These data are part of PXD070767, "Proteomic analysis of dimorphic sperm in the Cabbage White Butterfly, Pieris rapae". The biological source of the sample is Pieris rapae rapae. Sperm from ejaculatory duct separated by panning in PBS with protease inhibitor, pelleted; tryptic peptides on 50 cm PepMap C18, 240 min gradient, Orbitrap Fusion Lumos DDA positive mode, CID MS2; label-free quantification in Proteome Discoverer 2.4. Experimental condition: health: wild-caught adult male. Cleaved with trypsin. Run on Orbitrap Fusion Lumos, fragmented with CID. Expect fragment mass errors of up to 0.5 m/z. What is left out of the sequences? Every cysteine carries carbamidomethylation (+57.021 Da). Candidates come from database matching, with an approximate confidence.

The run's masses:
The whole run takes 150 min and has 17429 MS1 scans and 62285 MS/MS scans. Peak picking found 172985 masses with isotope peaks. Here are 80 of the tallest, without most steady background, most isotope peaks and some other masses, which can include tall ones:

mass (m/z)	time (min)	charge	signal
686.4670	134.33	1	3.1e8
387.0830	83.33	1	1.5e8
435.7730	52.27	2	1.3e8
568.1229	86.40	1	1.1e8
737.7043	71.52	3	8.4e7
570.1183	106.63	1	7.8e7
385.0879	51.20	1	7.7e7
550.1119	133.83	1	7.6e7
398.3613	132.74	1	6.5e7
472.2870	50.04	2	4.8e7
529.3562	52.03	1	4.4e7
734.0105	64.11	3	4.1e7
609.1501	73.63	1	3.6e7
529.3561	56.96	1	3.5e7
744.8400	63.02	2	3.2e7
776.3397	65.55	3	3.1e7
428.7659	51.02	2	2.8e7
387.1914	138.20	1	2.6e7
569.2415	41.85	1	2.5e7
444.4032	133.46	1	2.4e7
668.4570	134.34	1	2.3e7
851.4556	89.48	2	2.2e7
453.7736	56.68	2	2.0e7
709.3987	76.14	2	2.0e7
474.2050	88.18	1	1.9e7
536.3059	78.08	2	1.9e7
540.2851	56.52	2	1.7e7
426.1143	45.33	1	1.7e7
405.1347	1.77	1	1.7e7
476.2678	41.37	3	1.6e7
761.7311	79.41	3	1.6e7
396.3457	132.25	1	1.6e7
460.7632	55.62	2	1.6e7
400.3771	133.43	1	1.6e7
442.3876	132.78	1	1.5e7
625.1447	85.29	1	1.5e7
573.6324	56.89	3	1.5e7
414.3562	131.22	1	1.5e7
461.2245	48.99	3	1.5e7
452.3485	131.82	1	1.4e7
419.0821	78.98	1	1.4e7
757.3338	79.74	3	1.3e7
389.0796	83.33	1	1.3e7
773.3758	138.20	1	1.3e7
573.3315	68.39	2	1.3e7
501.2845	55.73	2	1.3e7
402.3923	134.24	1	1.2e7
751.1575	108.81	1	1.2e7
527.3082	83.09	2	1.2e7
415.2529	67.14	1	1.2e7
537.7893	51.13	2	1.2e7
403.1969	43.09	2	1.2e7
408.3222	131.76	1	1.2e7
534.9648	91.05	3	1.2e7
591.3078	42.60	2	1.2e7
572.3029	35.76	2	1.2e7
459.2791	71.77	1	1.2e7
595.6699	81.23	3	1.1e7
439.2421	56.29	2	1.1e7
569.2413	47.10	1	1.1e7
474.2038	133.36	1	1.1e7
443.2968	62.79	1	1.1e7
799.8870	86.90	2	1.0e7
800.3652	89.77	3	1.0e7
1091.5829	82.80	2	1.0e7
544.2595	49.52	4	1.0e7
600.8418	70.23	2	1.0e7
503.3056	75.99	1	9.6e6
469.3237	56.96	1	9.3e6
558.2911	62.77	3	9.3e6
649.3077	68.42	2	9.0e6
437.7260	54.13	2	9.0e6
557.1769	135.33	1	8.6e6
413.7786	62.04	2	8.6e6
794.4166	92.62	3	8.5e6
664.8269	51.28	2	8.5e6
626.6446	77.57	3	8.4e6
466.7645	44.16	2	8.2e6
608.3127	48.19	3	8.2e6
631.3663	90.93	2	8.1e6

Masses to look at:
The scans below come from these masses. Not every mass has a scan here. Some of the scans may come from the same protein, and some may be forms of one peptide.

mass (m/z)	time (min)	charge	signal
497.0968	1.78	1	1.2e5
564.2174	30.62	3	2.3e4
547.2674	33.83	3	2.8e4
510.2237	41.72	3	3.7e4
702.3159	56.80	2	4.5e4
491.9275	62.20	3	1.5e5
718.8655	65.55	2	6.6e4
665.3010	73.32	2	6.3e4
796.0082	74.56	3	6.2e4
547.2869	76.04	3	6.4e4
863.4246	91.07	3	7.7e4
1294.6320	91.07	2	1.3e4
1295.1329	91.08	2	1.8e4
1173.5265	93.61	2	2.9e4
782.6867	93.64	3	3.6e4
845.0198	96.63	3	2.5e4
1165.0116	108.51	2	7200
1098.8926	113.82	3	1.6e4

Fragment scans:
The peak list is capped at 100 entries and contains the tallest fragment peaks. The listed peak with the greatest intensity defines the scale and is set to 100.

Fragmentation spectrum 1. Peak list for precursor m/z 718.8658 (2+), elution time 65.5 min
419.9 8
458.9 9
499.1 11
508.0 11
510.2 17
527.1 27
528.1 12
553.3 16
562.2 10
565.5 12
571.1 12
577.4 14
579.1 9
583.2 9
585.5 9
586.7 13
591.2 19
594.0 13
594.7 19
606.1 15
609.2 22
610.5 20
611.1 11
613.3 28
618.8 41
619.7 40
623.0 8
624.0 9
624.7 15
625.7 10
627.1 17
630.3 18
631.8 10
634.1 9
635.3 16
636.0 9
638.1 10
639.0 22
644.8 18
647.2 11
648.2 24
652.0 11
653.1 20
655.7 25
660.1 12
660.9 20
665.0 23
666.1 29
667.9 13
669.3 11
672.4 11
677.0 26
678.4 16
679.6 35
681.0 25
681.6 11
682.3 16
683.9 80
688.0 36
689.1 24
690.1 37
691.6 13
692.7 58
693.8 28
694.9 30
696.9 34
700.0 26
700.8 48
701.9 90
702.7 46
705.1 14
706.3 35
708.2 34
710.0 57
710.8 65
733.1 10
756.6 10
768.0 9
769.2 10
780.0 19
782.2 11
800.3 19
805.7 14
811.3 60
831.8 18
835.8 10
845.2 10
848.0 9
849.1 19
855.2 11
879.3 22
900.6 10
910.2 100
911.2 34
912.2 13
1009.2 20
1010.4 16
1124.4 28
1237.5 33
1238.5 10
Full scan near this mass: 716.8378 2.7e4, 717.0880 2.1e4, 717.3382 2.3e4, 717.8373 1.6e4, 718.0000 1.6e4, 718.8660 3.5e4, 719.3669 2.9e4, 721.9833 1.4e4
Peak assignments: 682.3 y5, 811.3 y6 +E, 910.2 y7 +V, 1009.2 y8 +V, 618.8 y10 2+ +LN, 527.1 b5, 510.2 b5-NH3, 609.2 b6-NH3, 553.3 y4 or y9-H2O 2+, 710.0 precursor-H2O 2+, 528.1 b5 13C, 911.2 y7 13C
Proposed peptides:
- TVLNVVEENYEK 85%
Protein: Uncharacterized protein (PIBRA_LOCUS5575, A0A9P0TA99, Pieris brassicae)

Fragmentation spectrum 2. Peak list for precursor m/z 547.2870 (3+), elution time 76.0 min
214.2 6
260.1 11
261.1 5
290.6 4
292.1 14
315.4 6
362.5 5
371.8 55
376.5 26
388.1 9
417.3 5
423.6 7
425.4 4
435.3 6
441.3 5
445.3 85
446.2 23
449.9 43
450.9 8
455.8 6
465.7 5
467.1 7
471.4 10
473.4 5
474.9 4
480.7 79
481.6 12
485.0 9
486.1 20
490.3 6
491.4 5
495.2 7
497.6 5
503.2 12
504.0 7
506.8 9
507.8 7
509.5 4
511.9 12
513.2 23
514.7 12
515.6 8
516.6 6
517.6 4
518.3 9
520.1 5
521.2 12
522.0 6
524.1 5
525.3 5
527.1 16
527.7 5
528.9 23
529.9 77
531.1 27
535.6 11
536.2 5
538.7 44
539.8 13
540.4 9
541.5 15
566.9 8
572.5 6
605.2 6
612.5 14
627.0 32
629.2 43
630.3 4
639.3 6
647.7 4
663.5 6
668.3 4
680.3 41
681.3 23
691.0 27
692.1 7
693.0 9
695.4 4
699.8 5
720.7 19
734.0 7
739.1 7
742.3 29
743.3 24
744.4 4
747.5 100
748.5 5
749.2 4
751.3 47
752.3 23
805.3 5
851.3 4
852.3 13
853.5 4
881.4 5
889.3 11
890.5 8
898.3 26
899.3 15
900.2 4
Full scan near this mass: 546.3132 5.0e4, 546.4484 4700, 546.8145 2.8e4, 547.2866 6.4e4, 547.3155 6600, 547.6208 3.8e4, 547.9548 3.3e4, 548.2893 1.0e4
Peak assignments: 260.1 y2 +IK, 388.1 y3 +Q, 680.3 y5 +EY, 751.3 y6 +A, 898.3 y7 +F, 449.9 y7 2+, 629.2 b6, 742.3 b7 +L, 371.8 b7 2+, 445.3 b8 2+ +F, 480.7 b9 2+ +A, 627.0 b11 2+ +EY, 691.0 b12 2+ +Q, 747.5 b13 2+ +I, 541.5 precursor-H2O 3+, 630.3 b6 13C, 681.3 y5 13C, 752.3 y6 13C, 899.3 y7 13C
Proposed peptides:
- HGLGTYLFAEYQIK 99%
Protein: Radial spoke head 1 homolog (PIBRA_LOCUS13338, A0A9P0XJR5, Pieris brassicae)

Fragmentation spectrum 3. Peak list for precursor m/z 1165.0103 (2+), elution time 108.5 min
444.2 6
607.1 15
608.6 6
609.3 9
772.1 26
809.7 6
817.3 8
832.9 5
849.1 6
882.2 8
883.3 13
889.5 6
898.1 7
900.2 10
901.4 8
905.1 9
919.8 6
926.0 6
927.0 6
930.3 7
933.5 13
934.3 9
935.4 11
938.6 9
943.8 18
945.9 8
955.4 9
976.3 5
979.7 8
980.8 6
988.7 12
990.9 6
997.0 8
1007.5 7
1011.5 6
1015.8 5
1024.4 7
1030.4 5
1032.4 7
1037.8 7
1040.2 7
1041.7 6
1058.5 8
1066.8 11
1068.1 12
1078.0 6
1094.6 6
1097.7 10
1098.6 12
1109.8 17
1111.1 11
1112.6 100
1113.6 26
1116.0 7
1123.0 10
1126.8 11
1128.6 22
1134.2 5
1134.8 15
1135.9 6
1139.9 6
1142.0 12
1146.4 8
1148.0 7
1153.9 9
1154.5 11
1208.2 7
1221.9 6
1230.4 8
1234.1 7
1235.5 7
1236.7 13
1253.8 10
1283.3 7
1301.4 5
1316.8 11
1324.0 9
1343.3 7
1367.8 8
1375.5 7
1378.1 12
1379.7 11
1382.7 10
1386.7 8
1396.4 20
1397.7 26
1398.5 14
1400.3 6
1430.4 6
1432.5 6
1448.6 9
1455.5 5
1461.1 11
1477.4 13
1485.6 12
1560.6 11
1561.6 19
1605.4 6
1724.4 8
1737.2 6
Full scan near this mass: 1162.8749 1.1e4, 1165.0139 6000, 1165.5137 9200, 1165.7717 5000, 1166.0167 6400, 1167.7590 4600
Peak assignments: 1128.6 y9, 943.8 y15 2+, 1007.5 y17 2+ +GA, 1109.8 y19 2+ +GF, 444.2 b5, 607.1 b6 +Y, 933.5 b8 +YY, 1030.4 b9 +P, 1379.7 y12-NH3, 934.3 b8 13C
Proposed peptides:
- (pyro)-QGFGAYYYPNGDIYEGAWFK 99%
Protein: Radial spoke head 1 homolog (PIBRA_LOCUS13338, A0A9P0XJR5, Pieris brassicae)

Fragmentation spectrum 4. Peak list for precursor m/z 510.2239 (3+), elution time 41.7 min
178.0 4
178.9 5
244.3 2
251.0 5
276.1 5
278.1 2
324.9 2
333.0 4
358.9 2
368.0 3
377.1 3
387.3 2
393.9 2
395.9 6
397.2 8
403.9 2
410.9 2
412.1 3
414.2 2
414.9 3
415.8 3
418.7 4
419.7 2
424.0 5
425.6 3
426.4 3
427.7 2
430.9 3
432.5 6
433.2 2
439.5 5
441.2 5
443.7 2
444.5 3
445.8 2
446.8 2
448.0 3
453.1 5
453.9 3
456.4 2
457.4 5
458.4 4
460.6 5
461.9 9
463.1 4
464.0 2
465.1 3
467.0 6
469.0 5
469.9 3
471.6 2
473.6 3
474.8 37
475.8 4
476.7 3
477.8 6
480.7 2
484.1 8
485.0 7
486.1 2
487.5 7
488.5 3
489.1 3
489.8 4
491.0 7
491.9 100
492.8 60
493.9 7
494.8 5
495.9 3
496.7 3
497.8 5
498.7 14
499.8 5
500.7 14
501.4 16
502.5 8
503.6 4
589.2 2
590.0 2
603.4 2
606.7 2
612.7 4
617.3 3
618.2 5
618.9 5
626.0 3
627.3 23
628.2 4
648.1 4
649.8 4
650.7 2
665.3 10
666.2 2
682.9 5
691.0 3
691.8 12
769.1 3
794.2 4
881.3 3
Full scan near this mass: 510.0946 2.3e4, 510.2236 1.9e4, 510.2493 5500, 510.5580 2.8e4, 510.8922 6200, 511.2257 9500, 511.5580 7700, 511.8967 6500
Peak assignments: 278.1 y2 +MK, 377.1 y3 +V, 665.3 y5 +CQ, 881.3 y7 +SE, 498.7 y8 2+ +D, 627.3 y10 2+ +PC, 276.1 b2 +FK, 666.2 y5 13C
Proposed peptides:
- FKPCDSECQVMK 99%
Protein: DUF4776 domain-containing protein (PIBRA_LOCUS12860, A0A9P0XJW0, Pieris brassicae)

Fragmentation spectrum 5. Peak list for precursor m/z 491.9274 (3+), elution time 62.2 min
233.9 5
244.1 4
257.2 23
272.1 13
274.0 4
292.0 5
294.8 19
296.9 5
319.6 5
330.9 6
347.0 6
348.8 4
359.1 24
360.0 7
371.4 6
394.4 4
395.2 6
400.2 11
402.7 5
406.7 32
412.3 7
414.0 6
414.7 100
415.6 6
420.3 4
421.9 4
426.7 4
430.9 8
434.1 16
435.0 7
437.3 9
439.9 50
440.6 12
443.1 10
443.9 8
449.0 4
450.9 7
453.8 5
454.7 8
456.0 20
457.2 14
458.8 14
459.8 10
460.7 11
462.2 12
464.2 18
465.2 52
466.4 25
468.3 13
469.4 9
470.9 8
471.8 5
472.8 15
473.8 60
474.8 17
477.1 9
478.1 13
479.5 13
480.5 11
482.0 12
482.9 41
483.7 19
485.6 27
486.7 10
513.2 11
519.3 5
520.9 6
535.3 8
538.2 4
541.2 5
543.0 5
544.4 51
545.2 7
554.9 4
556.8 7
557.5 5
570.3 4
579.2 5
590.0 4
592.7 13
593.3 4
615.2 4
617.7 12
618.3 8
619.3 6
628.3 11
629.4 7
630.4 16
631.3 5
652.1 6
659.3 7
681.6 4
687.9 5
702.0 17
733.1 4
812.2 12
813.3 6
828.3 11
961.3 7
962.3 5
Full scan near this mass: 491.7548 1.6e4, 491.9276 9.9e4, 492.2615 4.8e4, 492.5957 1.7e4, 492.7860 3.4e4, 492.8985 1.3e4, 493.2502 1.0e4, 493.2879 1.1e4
Peak assignments: no assignments
Proposed peptides: unknown

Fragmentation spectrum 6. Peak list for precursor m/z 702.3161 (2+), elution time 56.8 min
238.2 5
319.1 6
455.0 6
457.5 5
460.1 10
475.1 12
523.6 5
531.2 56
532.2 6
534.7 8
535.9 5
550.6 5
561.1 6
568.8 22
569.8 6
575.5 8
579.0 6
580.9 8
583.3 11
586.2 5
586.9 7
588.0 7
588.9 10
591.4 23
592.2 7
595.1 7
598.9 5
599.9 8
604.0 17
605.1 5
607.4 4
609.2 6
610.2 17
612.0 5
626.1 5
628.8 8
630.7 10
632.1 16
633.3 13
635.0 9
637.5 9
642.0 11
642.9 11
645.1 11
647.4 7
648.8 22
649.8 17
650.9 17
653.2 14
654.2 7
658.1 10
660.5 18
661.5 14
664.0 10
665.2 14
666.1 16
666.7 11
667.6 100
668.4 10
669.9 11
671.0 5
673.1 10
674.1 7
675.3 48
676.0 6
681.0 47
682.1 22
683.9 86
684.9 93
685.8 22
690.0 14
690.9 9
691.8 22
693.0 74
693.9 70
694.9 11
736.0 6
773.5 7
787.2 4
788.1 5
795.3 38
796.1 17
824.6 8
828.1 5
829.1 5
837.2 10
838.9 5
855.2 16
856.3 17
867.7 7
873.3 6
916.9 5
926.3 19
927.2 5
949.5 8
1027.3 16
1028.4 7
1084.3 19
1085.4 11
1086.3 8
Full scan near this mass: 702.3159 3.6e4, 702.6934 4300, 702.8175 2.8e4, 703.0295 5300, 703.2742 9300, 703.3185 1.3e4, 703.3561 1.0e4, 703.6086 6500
Peak assignments: 319.1 y3 +GSR, 531.2 y5 +PD, 795.3 y7 +TY, 926.3 y8 +M, 1027.3 y9 +T, 1084.3 y10 +G, 609.2 b6, 873.3 b8 +TY, 460.1 b5-H2O, 855.2 b8-H2O, 693.0 precursor-H2O 2+, 532.2 y5 13C, 796.1 y7 13C, 927.2 y8 13C, 1028.4 y9 13C
Proposed peptides:
- YGVGTMTYPDGSR 99%
Protein: Radial spoke head 1 homolog (PIBRA_LOCUS13338, A0A9P0XJR5, Pieris brassicae)

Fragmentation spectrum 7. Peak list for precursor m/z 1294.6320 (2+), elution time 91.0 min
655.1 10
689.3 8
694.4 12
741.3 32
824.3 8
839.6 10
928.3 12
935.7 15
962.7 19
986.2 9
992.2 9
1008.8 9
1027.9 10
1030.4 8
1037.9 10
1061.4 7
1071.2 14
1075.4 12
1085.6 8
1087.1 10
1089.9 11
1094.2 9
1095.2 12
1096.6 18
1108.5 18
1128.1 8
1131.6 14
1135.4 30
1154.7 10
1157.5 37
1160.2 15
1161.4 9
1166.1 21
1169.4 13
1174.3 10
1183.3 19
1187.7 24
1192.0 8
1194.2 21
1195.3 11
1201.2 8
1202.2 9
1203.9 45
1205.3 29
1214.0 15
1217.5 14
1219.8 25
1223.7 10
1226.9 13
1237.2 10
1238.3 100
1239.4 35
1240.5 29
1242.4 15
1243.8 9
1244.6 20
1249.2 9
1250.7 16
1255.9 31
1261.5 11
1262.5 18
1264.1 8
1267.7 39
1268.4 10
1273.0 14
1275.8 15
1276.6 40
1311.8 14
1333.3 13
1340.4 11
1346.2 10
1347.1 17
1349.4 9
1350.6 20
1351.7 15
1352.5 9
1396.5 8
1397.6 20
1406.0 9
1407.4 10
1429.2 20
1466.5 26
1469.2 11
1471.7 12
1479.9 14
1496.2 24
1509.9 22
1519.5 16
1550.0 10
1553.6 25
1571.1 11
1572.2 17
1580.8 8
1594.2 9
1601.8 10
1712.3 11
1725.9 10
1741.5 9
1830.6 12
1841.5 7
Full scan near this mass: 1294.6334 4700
Peak assignments: 741.3 y7, 1238.3 y12, 1466.5 y14 +DL, 1237.2 b12, 1350.6 b13 +L, 1094.2 a11, 1239.4 y12 13C
Proposed peptides:
- SGSCPASTCTLDLPEEAAPLISIAK 90%
Protein: DUF4776 domain-containing protein (PIBRA_LOCUS12860, A0A9P0XJW0, Pieris brassicae)

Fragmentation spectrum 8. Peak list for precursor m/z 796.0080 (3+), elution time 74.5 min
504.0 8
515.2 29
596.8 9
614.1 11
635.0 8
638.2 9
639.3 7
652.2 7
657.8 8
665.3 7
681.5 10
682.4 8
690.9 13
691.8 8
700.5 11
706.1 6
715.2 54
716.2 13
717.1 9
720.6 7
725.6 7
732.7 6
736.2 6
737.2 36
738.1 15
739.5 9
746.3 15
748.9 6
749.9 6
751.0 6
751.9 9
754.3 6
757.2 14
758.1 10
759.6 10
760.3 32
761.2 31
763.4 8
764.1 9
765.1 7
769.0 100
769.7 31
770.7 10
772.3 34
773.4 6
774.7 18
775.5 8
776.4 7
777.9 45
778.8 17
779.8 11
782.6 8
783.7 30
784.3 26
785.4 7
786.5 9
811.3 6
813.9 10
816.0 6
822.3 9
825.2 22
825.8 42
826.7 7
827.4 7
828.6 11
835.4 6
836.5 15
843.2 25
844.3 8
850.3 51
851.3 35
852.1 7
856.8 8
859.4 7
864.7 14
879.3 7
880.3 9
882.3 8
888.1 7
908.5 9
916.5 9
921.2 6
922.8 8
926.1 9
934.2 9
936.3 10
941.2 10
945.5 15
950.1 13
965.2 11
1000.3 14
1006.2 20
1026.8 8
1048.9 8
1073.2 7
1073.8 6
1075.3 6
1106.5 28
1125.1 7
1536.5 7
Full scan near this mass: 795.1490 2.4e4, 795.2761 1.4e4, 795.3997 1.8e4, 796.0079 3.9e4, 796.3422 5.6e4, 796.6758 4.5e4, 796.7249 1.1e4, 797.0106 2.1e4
Peak assignments: 715.2 y5, 843.2 y6 +Q, 1006.2 y7 +Y, 1536.5 y12, 769.0 y12 2+, 825.8 y13 2+ +L, 1125.1 y19 2+, 638.2 b6, 737.2 b7 +V, 850.3 b8 +L, 690.9 b13 2+, 772.3 b14 2+ +Y, 836.5 b15 2+ +Q, 864.7 b16 2+ +G, 1106.5 b19 2+ +CYC, 822.3 a8, 716.2 y5 13C, 738.1 b7 13C, 844.3 y6 13C, 851.3 b8 13C
Proposed peptides:
- HGEGWAVLPNGDFYQGCYCR 99%
Protein: Radial spoke head 1 homolog (PIBRA_LOCUS13338, A0A9P0XJR5, Pieris brassicae)

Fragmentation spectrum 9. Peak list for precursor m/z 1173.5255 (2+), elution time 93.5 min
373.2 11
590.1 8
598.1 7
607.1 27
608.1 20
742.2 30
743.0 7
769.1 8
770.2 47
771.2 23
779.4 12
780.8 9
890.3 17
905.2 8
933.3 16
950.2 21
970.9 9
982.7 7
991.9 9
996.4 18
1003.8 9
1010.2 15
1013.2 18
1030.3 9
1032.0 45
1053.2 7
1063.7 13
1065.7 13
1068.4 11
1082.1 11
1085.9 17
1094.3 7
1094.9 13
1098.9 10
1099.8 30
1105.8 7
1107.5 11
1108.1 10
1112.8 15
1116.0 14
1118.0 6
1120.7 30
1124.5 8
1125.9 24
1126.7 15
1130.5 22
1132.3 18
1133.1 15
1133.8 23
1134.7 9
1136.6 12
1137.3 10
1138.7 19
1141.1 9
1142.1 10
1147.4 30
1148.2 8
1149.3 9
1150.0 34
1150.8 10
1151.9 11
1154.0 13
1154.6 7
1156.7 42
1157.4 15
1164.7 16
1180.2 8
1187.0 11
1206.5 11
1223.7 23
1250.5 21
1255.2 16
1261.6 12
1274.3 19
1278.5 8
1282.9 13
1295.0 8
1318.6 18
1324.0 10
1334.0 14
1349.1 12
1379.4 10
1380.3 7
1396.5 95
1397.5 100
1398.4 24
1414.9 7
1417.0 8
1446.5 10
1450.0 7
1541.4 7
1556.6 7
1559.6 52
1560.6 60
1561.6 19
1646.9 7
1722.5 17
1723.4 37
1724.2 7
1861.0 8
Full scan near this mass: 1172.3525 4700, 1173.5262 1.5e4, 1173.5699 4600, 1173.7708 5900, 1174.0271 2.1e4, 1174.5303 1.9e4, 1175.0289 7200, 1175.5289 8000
Peak assignments: 1013.2 y8, 1396.5 y12, 1559.6 y13 +Y, 1722.5 y14 +Y, 950.2 b8, 1446.5 b13, 590.1 y5-H2O, 1379.4 y12-NH3, 1541.4 y13-H2O, 373.2 b4-NH3, 607.1 b6-NH3, 769.1 b7-H2O, 770.2 b7-NH3, 933.3 b8-NH3, 1030.3 b9-NH3, 1164.7 precursor-H2O 2+, 771.2 b7-NH3 13C, 1380.3 y12-NH3 13C, 1397.5 y12 13C, 1560.6 y13 13C
Proposed peptides:
- QGFGAYYYPNGDIYEGAWFK 90%
Protein: Radial spoke head 1 homolog (PIBRA_LOCUS13338, A0A9P0XJR5, Pieris brassicae)

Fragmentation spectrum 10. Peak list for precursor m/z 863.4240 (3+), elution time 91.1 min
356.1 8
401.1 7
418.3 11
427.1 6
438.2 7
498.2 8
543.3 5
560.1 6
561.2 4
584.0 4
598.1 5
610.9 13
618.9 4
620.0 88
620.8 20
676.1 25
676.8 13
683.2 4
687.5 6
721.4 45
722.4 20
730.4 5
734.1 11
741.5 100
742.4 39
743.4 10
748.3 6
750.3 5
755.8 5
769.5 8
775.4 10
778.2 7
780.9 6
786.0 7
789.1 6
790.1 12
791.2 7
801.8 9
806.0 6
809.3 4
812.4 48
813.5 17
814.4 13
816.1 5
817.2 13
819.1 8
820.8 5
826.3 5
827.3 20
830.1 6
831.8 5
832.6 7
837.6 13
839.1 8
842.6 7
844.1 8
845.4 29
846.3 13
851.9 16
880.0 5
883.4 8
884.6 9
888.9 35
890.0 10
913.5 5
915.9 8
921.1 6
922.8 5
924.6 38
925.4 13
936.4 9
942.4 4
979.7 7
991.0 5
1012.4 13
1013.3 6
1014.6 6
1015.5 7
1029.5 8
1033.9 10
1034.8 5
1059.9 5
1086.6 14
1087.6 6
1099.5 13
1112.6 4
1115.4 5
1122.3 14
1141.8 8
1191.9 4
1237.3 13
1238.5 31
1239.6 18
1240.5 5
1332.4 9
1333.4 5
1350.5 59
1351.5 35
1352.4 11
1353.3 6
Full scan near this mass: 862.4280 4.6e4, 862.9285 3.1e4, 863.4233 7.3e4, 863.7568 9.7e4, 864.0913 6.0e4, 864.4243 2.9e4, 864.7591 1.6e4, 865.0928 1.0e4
The same neutral mass as scan 7, at another charge and at about the same time. Shared peaks include scan 7's b12, b13, y7 and y12.
Peak assignments: 418.3 y4, 741.5 y7 +PLI, 812.4 y8 +A, 883.4 y9 +A, 1012.4 y10 +E, 1238.5 y12 +PE, 620.0 y12 2+, 676.8 y13 2+ +L, 734.1 y14 2+ +D, 1099.5 y21 2+, 560.1 b6, 748.3 b8 +ST, 1122.3 b11 +CTL, 1237.3 b12 +D, 1350.5 b13 +L, 888.9 b17 2+, 924.6 b18 2+ +A, 401.1 y4-NH3, 1332.4 b13-H2O, 742.4 y7 13C, 813.5 y8 13C, 1013.3 y10 13C, 1239.6 y12 13C, 1333.4 b13-H2O 13C, 1351.5 b13 13C
Proposed peptides:
- SGSCPASTCTLDLPEEAAPLISIAK 99%
Protein: DUF4776 domain-containing protein (PIBRA_LOCUS12860, A0A9P0XJW0, Pieris brassicae)

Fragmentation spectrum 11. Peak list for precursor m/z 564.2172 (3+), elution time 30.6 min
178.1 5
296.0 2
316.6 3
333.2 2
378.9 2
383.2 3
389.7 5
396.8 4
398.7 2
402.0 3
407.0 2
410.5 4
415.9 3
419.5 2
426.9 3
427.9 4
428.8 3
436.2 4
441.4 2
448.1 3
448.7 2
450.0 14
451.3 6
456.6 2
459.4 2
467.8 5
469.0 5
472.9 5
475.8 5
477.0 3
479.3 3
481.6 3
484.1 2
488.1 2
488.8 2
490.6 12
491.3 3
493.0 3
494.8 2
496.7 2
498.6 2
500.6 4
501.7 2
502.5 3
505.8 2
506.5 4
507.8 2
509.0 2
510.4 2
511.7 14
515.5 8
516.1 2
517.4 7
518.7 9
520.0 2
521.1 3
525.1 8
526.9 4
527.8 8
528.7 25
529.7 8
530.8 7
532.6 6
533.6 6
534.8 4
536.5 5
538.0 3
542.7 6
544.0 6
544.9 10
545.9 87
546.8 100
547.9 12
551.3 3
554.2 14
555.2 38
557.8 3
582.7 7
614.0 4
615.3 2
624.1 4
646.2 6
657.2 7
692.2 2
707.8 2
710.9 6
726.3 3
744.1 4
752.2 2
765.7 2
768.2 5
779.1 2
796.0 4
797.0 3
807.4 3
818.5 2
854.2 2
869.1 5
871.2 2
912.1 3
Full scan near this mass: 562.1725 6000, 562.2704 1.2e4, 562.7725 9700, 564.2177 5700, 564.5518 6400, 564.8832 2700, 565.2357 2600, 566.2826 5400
Peak assignments: 871.2 y6, 490.6 b8 2+
Proposed peptides:
- VGKDPCYCSCECR 60%
Protein: DUF4776 domain-containing protein (PIBRA_LOCUS12860, A0A9P0XJW0, Pieris brassicae), if the peptide is right

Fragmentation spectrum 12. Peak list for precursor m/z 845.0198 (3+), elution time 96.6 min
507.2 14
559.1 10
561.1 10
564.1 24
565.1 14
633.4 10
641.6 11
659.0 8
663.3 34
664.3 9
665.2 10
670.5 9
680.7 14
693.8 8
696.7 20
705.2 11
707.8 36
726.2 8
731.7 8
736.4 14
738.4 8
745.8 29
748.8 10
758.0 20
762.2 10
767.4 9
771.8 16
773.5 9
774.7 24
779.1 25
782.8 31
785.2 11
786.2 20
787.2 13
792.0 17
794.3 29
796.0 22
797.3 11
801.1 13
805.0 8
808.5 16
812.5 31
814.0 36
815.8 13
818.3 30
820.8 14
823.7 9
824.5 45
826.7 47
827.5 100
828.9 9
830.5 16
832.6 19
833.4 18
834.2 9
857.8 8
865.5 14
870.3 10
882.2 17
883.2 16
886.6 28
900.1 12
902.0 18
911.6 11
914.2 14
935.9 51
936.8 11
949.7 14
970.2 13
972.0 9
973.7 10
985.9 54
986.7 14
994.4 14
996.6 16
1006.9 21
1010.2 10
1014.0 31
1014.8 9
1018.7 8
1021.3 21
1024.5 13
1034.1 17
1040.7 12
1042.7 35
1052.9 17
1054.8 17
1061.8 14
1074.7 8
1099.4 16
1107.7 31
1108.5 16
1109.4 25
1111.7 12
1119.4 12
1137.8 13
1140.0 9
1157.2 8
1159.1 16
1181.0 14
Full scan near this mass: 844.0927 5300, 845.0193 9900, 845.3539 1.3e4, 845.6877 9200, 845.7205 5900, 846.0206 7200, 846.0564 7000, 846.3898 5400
Peak assignments: 507.2 y5, 663.3 y7 +VG, 914.2 y17 2+, 758.0 b12 2+, 886.6 b14 2+ +QE, 935.9 b15 2+ +V, 985.9 b16 2+ +V, 1014.0 b17 2+ +G, 1042.7 b18 2+ +G, 1107.7 b19 2+ +M, 664.3 y7 13C
Proposed peptides:
- DCCDRTDMTEMVQEVVGGMTAK 98%
Protein: DUF4776 domain-containing protein (PIBRA_LOCUS12860, A0A9P0XJW0, Pieris brassicae)

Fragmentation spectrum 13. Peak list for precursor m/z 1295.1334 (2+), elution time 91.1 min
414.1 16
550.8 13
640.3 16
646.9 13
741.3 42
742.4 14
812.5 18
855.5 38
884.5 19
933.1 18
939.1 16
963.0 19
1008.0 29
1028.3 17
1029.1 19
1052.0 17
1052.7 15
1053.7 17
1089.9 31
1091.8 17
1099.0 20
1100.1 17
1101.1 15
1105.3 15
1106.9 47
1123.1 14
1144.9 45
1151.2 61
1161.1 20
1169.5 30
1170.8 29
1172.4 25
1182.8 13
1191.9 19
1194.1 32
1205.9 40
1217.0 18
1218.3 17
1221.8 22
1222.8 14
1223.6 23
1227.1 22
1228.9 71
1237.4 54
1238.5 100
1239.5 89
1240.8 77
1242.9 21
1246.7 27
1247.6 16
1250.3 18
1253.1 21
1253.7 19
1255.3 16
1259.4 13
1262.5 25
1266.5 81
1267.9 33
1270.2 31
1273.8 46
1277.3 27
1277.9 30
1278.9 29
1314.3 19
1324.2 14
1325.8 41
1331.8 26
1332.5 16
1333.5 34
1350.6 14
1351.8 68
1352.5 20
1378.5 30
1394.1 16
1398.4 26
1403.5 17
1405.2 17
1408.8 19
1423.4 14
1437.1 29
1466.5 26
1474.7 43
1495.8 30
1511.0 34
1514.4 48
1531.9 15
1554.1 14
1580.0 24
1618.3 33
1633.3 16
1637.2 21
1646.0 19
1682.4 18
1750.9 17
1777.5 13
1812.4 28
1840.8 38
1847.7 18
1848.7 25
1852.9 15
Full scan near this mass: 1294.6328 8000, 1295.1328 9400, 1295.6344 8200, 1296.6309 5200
Peak assignments: 741.3 y7, 812.5 y8 +A, 1238.5 y12, 1351.8 y13 +L, 1840.8 y17, 1099.0 y21 2+, 1237.4 b12, 1350.6 b13 +L, 1847.7 b18, 1332.5 b13-H2O, 742.4 y7 13C, 1239.5 y12 13C
Proposed peptides:
- SGSCPASTCTLDLPEEAAPLISIAK selected as M+1 90%
Protein: DUF4776 domain-containing protein (PIBRA_LOCUS12860, A0A9P0XJW0, Pieris brassicae)

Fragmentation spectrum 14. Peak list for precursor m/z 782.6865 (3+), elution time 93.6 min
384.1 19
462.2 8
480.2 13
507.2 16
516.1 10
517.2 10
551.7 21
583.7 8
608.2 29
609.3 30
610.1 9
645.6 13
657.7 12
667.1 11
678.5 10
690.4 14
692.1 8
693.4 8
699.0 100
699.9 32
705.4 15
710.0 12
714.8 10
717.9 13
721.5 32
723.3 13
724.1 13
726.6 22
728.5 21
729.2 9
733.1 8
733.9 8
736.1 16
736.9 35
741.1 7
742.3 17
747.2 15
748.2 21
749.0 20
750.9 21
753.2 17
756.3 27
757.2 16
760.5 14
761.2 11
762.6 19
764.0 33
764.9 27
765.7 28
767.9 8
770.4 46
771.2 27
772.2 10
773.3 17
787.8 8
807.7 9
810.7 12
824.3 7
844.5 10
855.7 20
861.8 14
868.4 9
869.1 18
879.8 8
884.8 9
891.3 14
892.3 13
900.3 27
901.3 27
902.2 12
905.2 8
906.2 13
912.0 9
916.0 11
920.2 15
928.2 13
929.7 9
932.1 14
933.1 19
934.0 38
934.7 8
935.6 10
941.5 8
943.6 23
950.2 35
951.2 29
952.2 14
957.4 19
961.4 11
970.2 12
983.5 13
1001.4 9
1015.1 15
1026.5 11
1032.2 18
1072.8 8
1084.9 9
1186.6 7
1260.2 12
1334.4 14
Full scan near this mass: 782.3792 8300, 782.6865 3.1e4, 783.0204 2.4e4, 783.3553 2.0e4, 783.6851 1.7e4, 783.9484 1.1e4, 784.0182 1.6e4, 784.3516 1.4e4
Peak assignments: 480.2 y3 +WFK, 608.2 y5 +GA, 900.3 y7 +YE, 699.0 y12 2+, 861.8 y14 2+ +YY, 943.6 y15 2+ +Y, 950.2 b8, 609.3 b11 2+ +PNG, 934.0 b17 2+
Proposed peptides:
- QGFGAYYYPNGDIYEGAWFK 99%
Protein: Radial spoke head 1 homolog (PIBRA_LOCUS13338, A0A9P0XJR5, Pieris brassicae)

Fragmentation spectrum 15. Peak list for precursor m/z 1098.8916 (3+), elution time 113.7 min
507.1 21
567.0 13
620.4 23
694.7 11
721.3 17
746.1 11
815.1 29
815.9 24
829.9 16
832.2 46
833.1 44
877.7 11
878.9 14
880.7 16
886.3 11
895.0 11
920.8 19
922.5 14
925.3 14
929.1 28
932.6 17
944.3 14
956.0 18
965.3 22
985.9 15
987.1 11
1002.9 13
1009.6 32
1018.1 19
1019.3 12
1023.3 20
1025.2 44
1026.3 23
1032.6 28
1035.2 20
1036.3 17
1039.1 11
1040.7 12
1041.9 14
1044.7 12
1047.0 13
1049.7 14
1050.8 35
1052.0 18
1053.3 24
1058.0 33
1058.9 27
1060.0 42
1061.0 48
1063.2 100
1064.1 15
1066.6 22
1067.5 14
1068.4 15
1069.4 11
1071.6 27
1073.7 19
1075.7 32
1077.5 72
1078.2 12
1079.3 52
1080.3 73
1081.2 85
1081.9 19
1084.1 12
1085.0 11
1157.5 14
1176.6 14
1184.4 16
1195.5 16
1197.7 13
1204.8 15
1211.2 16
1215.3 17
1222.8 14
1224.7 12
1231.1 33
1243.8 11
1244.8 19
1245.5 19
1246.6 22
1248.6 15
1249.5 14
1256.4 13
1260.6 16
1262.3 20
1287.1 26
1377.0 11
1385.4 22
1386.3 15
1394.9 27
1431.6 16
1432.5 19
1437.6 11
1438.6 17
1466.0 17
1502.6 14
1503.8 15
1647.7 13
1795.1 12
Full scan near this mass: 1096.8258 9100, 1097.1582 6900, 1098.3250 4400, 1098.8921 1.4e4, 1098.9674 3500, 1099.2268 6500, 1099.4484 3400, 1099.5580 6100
Peak assignments: 507.1 y4, 620.4 y5 +L, 721.3 y6 +T, 1075.7 y9 +QLL, 1176.6 y10 +T, 1437.6 y12 +NF, 1025.2 y19 2+, 1204.8 y22 2+ +EMV, 1262.3 y23 2+ +D, 1061.0 y29 3+, 886.3 b8, 1245.5 b11 +EMV, 1431.6 b13 +GE, 929.1 b18 2+, 985.9 b19 2+ +N, 1060.0 b20 2+ +F, 1231.1 b23 2+ +TQL, 1287.1 b24 2+ +L
Proposed peptides:
- LASEKELDEMVGEASGPINFTQLLTLFANR selected as M+1 65%
- LASEKELDEMVGEASGPIN(deam)FTQLLTLFANR 20%
A deamidated peptide is hard to tell from a heavier isotope of the unmodified one.
Protein: EF-hand domain-containing protein (PIBRA_LOCUS12742, A0A9P0TS18, Pieris brassicae)

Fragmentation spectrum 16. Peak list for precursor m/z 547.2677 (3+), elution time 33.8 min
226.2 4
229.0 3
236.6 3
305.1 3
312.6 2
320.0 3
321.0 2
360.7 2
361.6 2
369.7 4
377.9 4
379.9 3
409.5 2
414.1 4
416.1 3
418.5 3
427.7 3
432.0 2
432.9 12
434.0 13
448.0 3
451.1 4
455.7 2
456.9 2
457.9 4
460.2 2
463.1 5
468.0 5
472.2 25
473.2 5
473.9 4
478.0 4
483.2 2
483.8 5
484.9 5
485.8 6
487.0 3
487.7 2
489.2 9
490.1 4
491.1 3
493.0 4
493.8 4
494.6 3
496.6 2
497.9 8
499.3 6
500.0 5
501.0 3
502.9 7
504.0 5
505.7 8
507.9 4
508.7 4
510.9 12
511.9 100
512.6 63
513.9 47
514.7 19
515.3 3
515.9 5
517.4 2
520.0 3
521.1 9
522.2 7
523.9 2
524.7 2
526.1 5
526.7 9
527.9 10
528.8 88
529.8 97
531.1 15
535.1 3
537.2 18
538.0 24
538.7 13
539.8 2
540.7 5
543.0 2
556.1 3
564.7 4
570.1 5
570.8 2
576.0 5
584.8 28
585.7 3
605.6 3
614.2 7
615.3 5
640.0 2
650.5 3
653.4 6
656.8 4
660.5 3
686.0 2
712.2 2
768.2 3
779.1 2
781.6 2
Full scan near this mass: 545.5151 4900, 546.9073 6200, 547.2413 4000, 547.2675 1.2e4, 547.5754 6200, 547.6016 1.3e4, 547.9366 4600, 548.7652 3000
Peak assignments: 614.2 y6, 513.9 b10 2+, 584.8 b12 2+ +AA, 472.2 y4 or y9 2+
Proposed peptides:
- AKEEAPAEEAAAPAER 90%
Protein: EF-hand domain-containing protein (PIBRA_LOCUS12742, A0A9P0TS18, Pieris brassicae)

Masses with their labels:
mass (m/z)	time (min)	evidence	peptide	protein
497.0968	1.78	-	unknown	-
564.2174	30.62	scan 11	VGKDPCYCSCECR (uncertain)	DUF4776 domain-containing protein (A0A9P0XJW0), if the peptide is right
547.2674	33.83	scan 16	AKEEAPAEEAAAPAER	EF-hand domain-containing protein (A0A9P0TS18)
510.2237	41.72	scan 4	FKPCDSECQVMK	DUF4776 domain-containing protein (A0A9P0XJW0)
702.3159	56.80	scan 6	YGVGTMTYPDGSR	Radial spoke head 1 homolog (A0A9P0XJR5)
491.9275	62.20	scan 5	unknown	-
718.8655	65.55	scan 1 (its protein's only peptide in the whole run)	TVLNVVEENYEK	Uncharacterized protein (A0A9P0TA99) (rests on one peptide)
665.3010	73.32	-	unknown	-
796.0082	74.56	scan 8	HGEGWAVLPNGDFYQGCYCR	Radial spoke head 1 homolog (A0A9P0XJR5)
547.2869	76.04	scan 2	HGLGTYLFAEYQIK	Radial spoke head 1 homolog (A0A9P0XJR5)
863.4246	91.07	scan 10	SGSCPASTCTLDLPEEAAPLISIAK	DUF4776 domain-containing protein (A0A9P0XJW0)
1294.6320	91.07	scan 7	SGSCPASTCTLDLPEEAAPLISIAK	DUF4776 domain-containing protein (A0A9P0XJW0)
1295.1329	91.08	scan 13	SGSCPASTCTLDLPEEAAPLISIAK selected as M+1	DUF4776 domain-containing protein (A0A9P0XJW0)
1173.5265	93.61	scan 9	QGFGAYYYPNGDIYEGAWFK	Radial spoke head 1 homolog (A0A9P0XJR5)
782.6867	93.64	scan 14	QGFGAYYYPNGDIYEGAWFK	Radial spoke head 1 homolog (A0A9P0XJR5)
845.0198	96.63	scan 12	DCCDRTDMTEMVQEVVGGMTAK	DUF4776 domain-containing protein (A0A9P0XJW0)
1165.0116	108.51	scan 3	(pyro)-QGFGAYYYPNGDIYEGAWFK	Radial spoke head 1 homolog (A0A9P0XJR5)
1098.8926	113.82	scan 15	LASEKELDEMVGEASGPINFTQLLTLFANR selected as M+1 (uncertain)	EF-hand domain-containing protein (A0A9P0TS18)

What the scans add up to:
- Scans 2, 3, 6, 8, 9 and 14: 4 peptides of Radial spoke head 1 homolog (PIBRA_LOCUS13338, A0A9P0XJR5, Pieris brassicae). These scans cover residues 29-48, 75-87, 98-117 and 121-134 of its 306 residues.
- Scans 4, 7, 10, 12 and 13: 3 peptides of DUF4776 domain-containing protein (PIBRA_LOCUS12860, A0A9P0XJW0, Pieris brassicae). These scans cover residues 346-357, 360-384 and 416-437 of its 1126 residues. Scan 11 may belong here too.
- Scans 15 and 16: 2 peptides of EF-hand domain-containing protein (PIBRA_LOCUS12742, A0A9P0TS18, Pieris brassicae). These scans cover residues 13-28 and 86-115 of its 197 residues.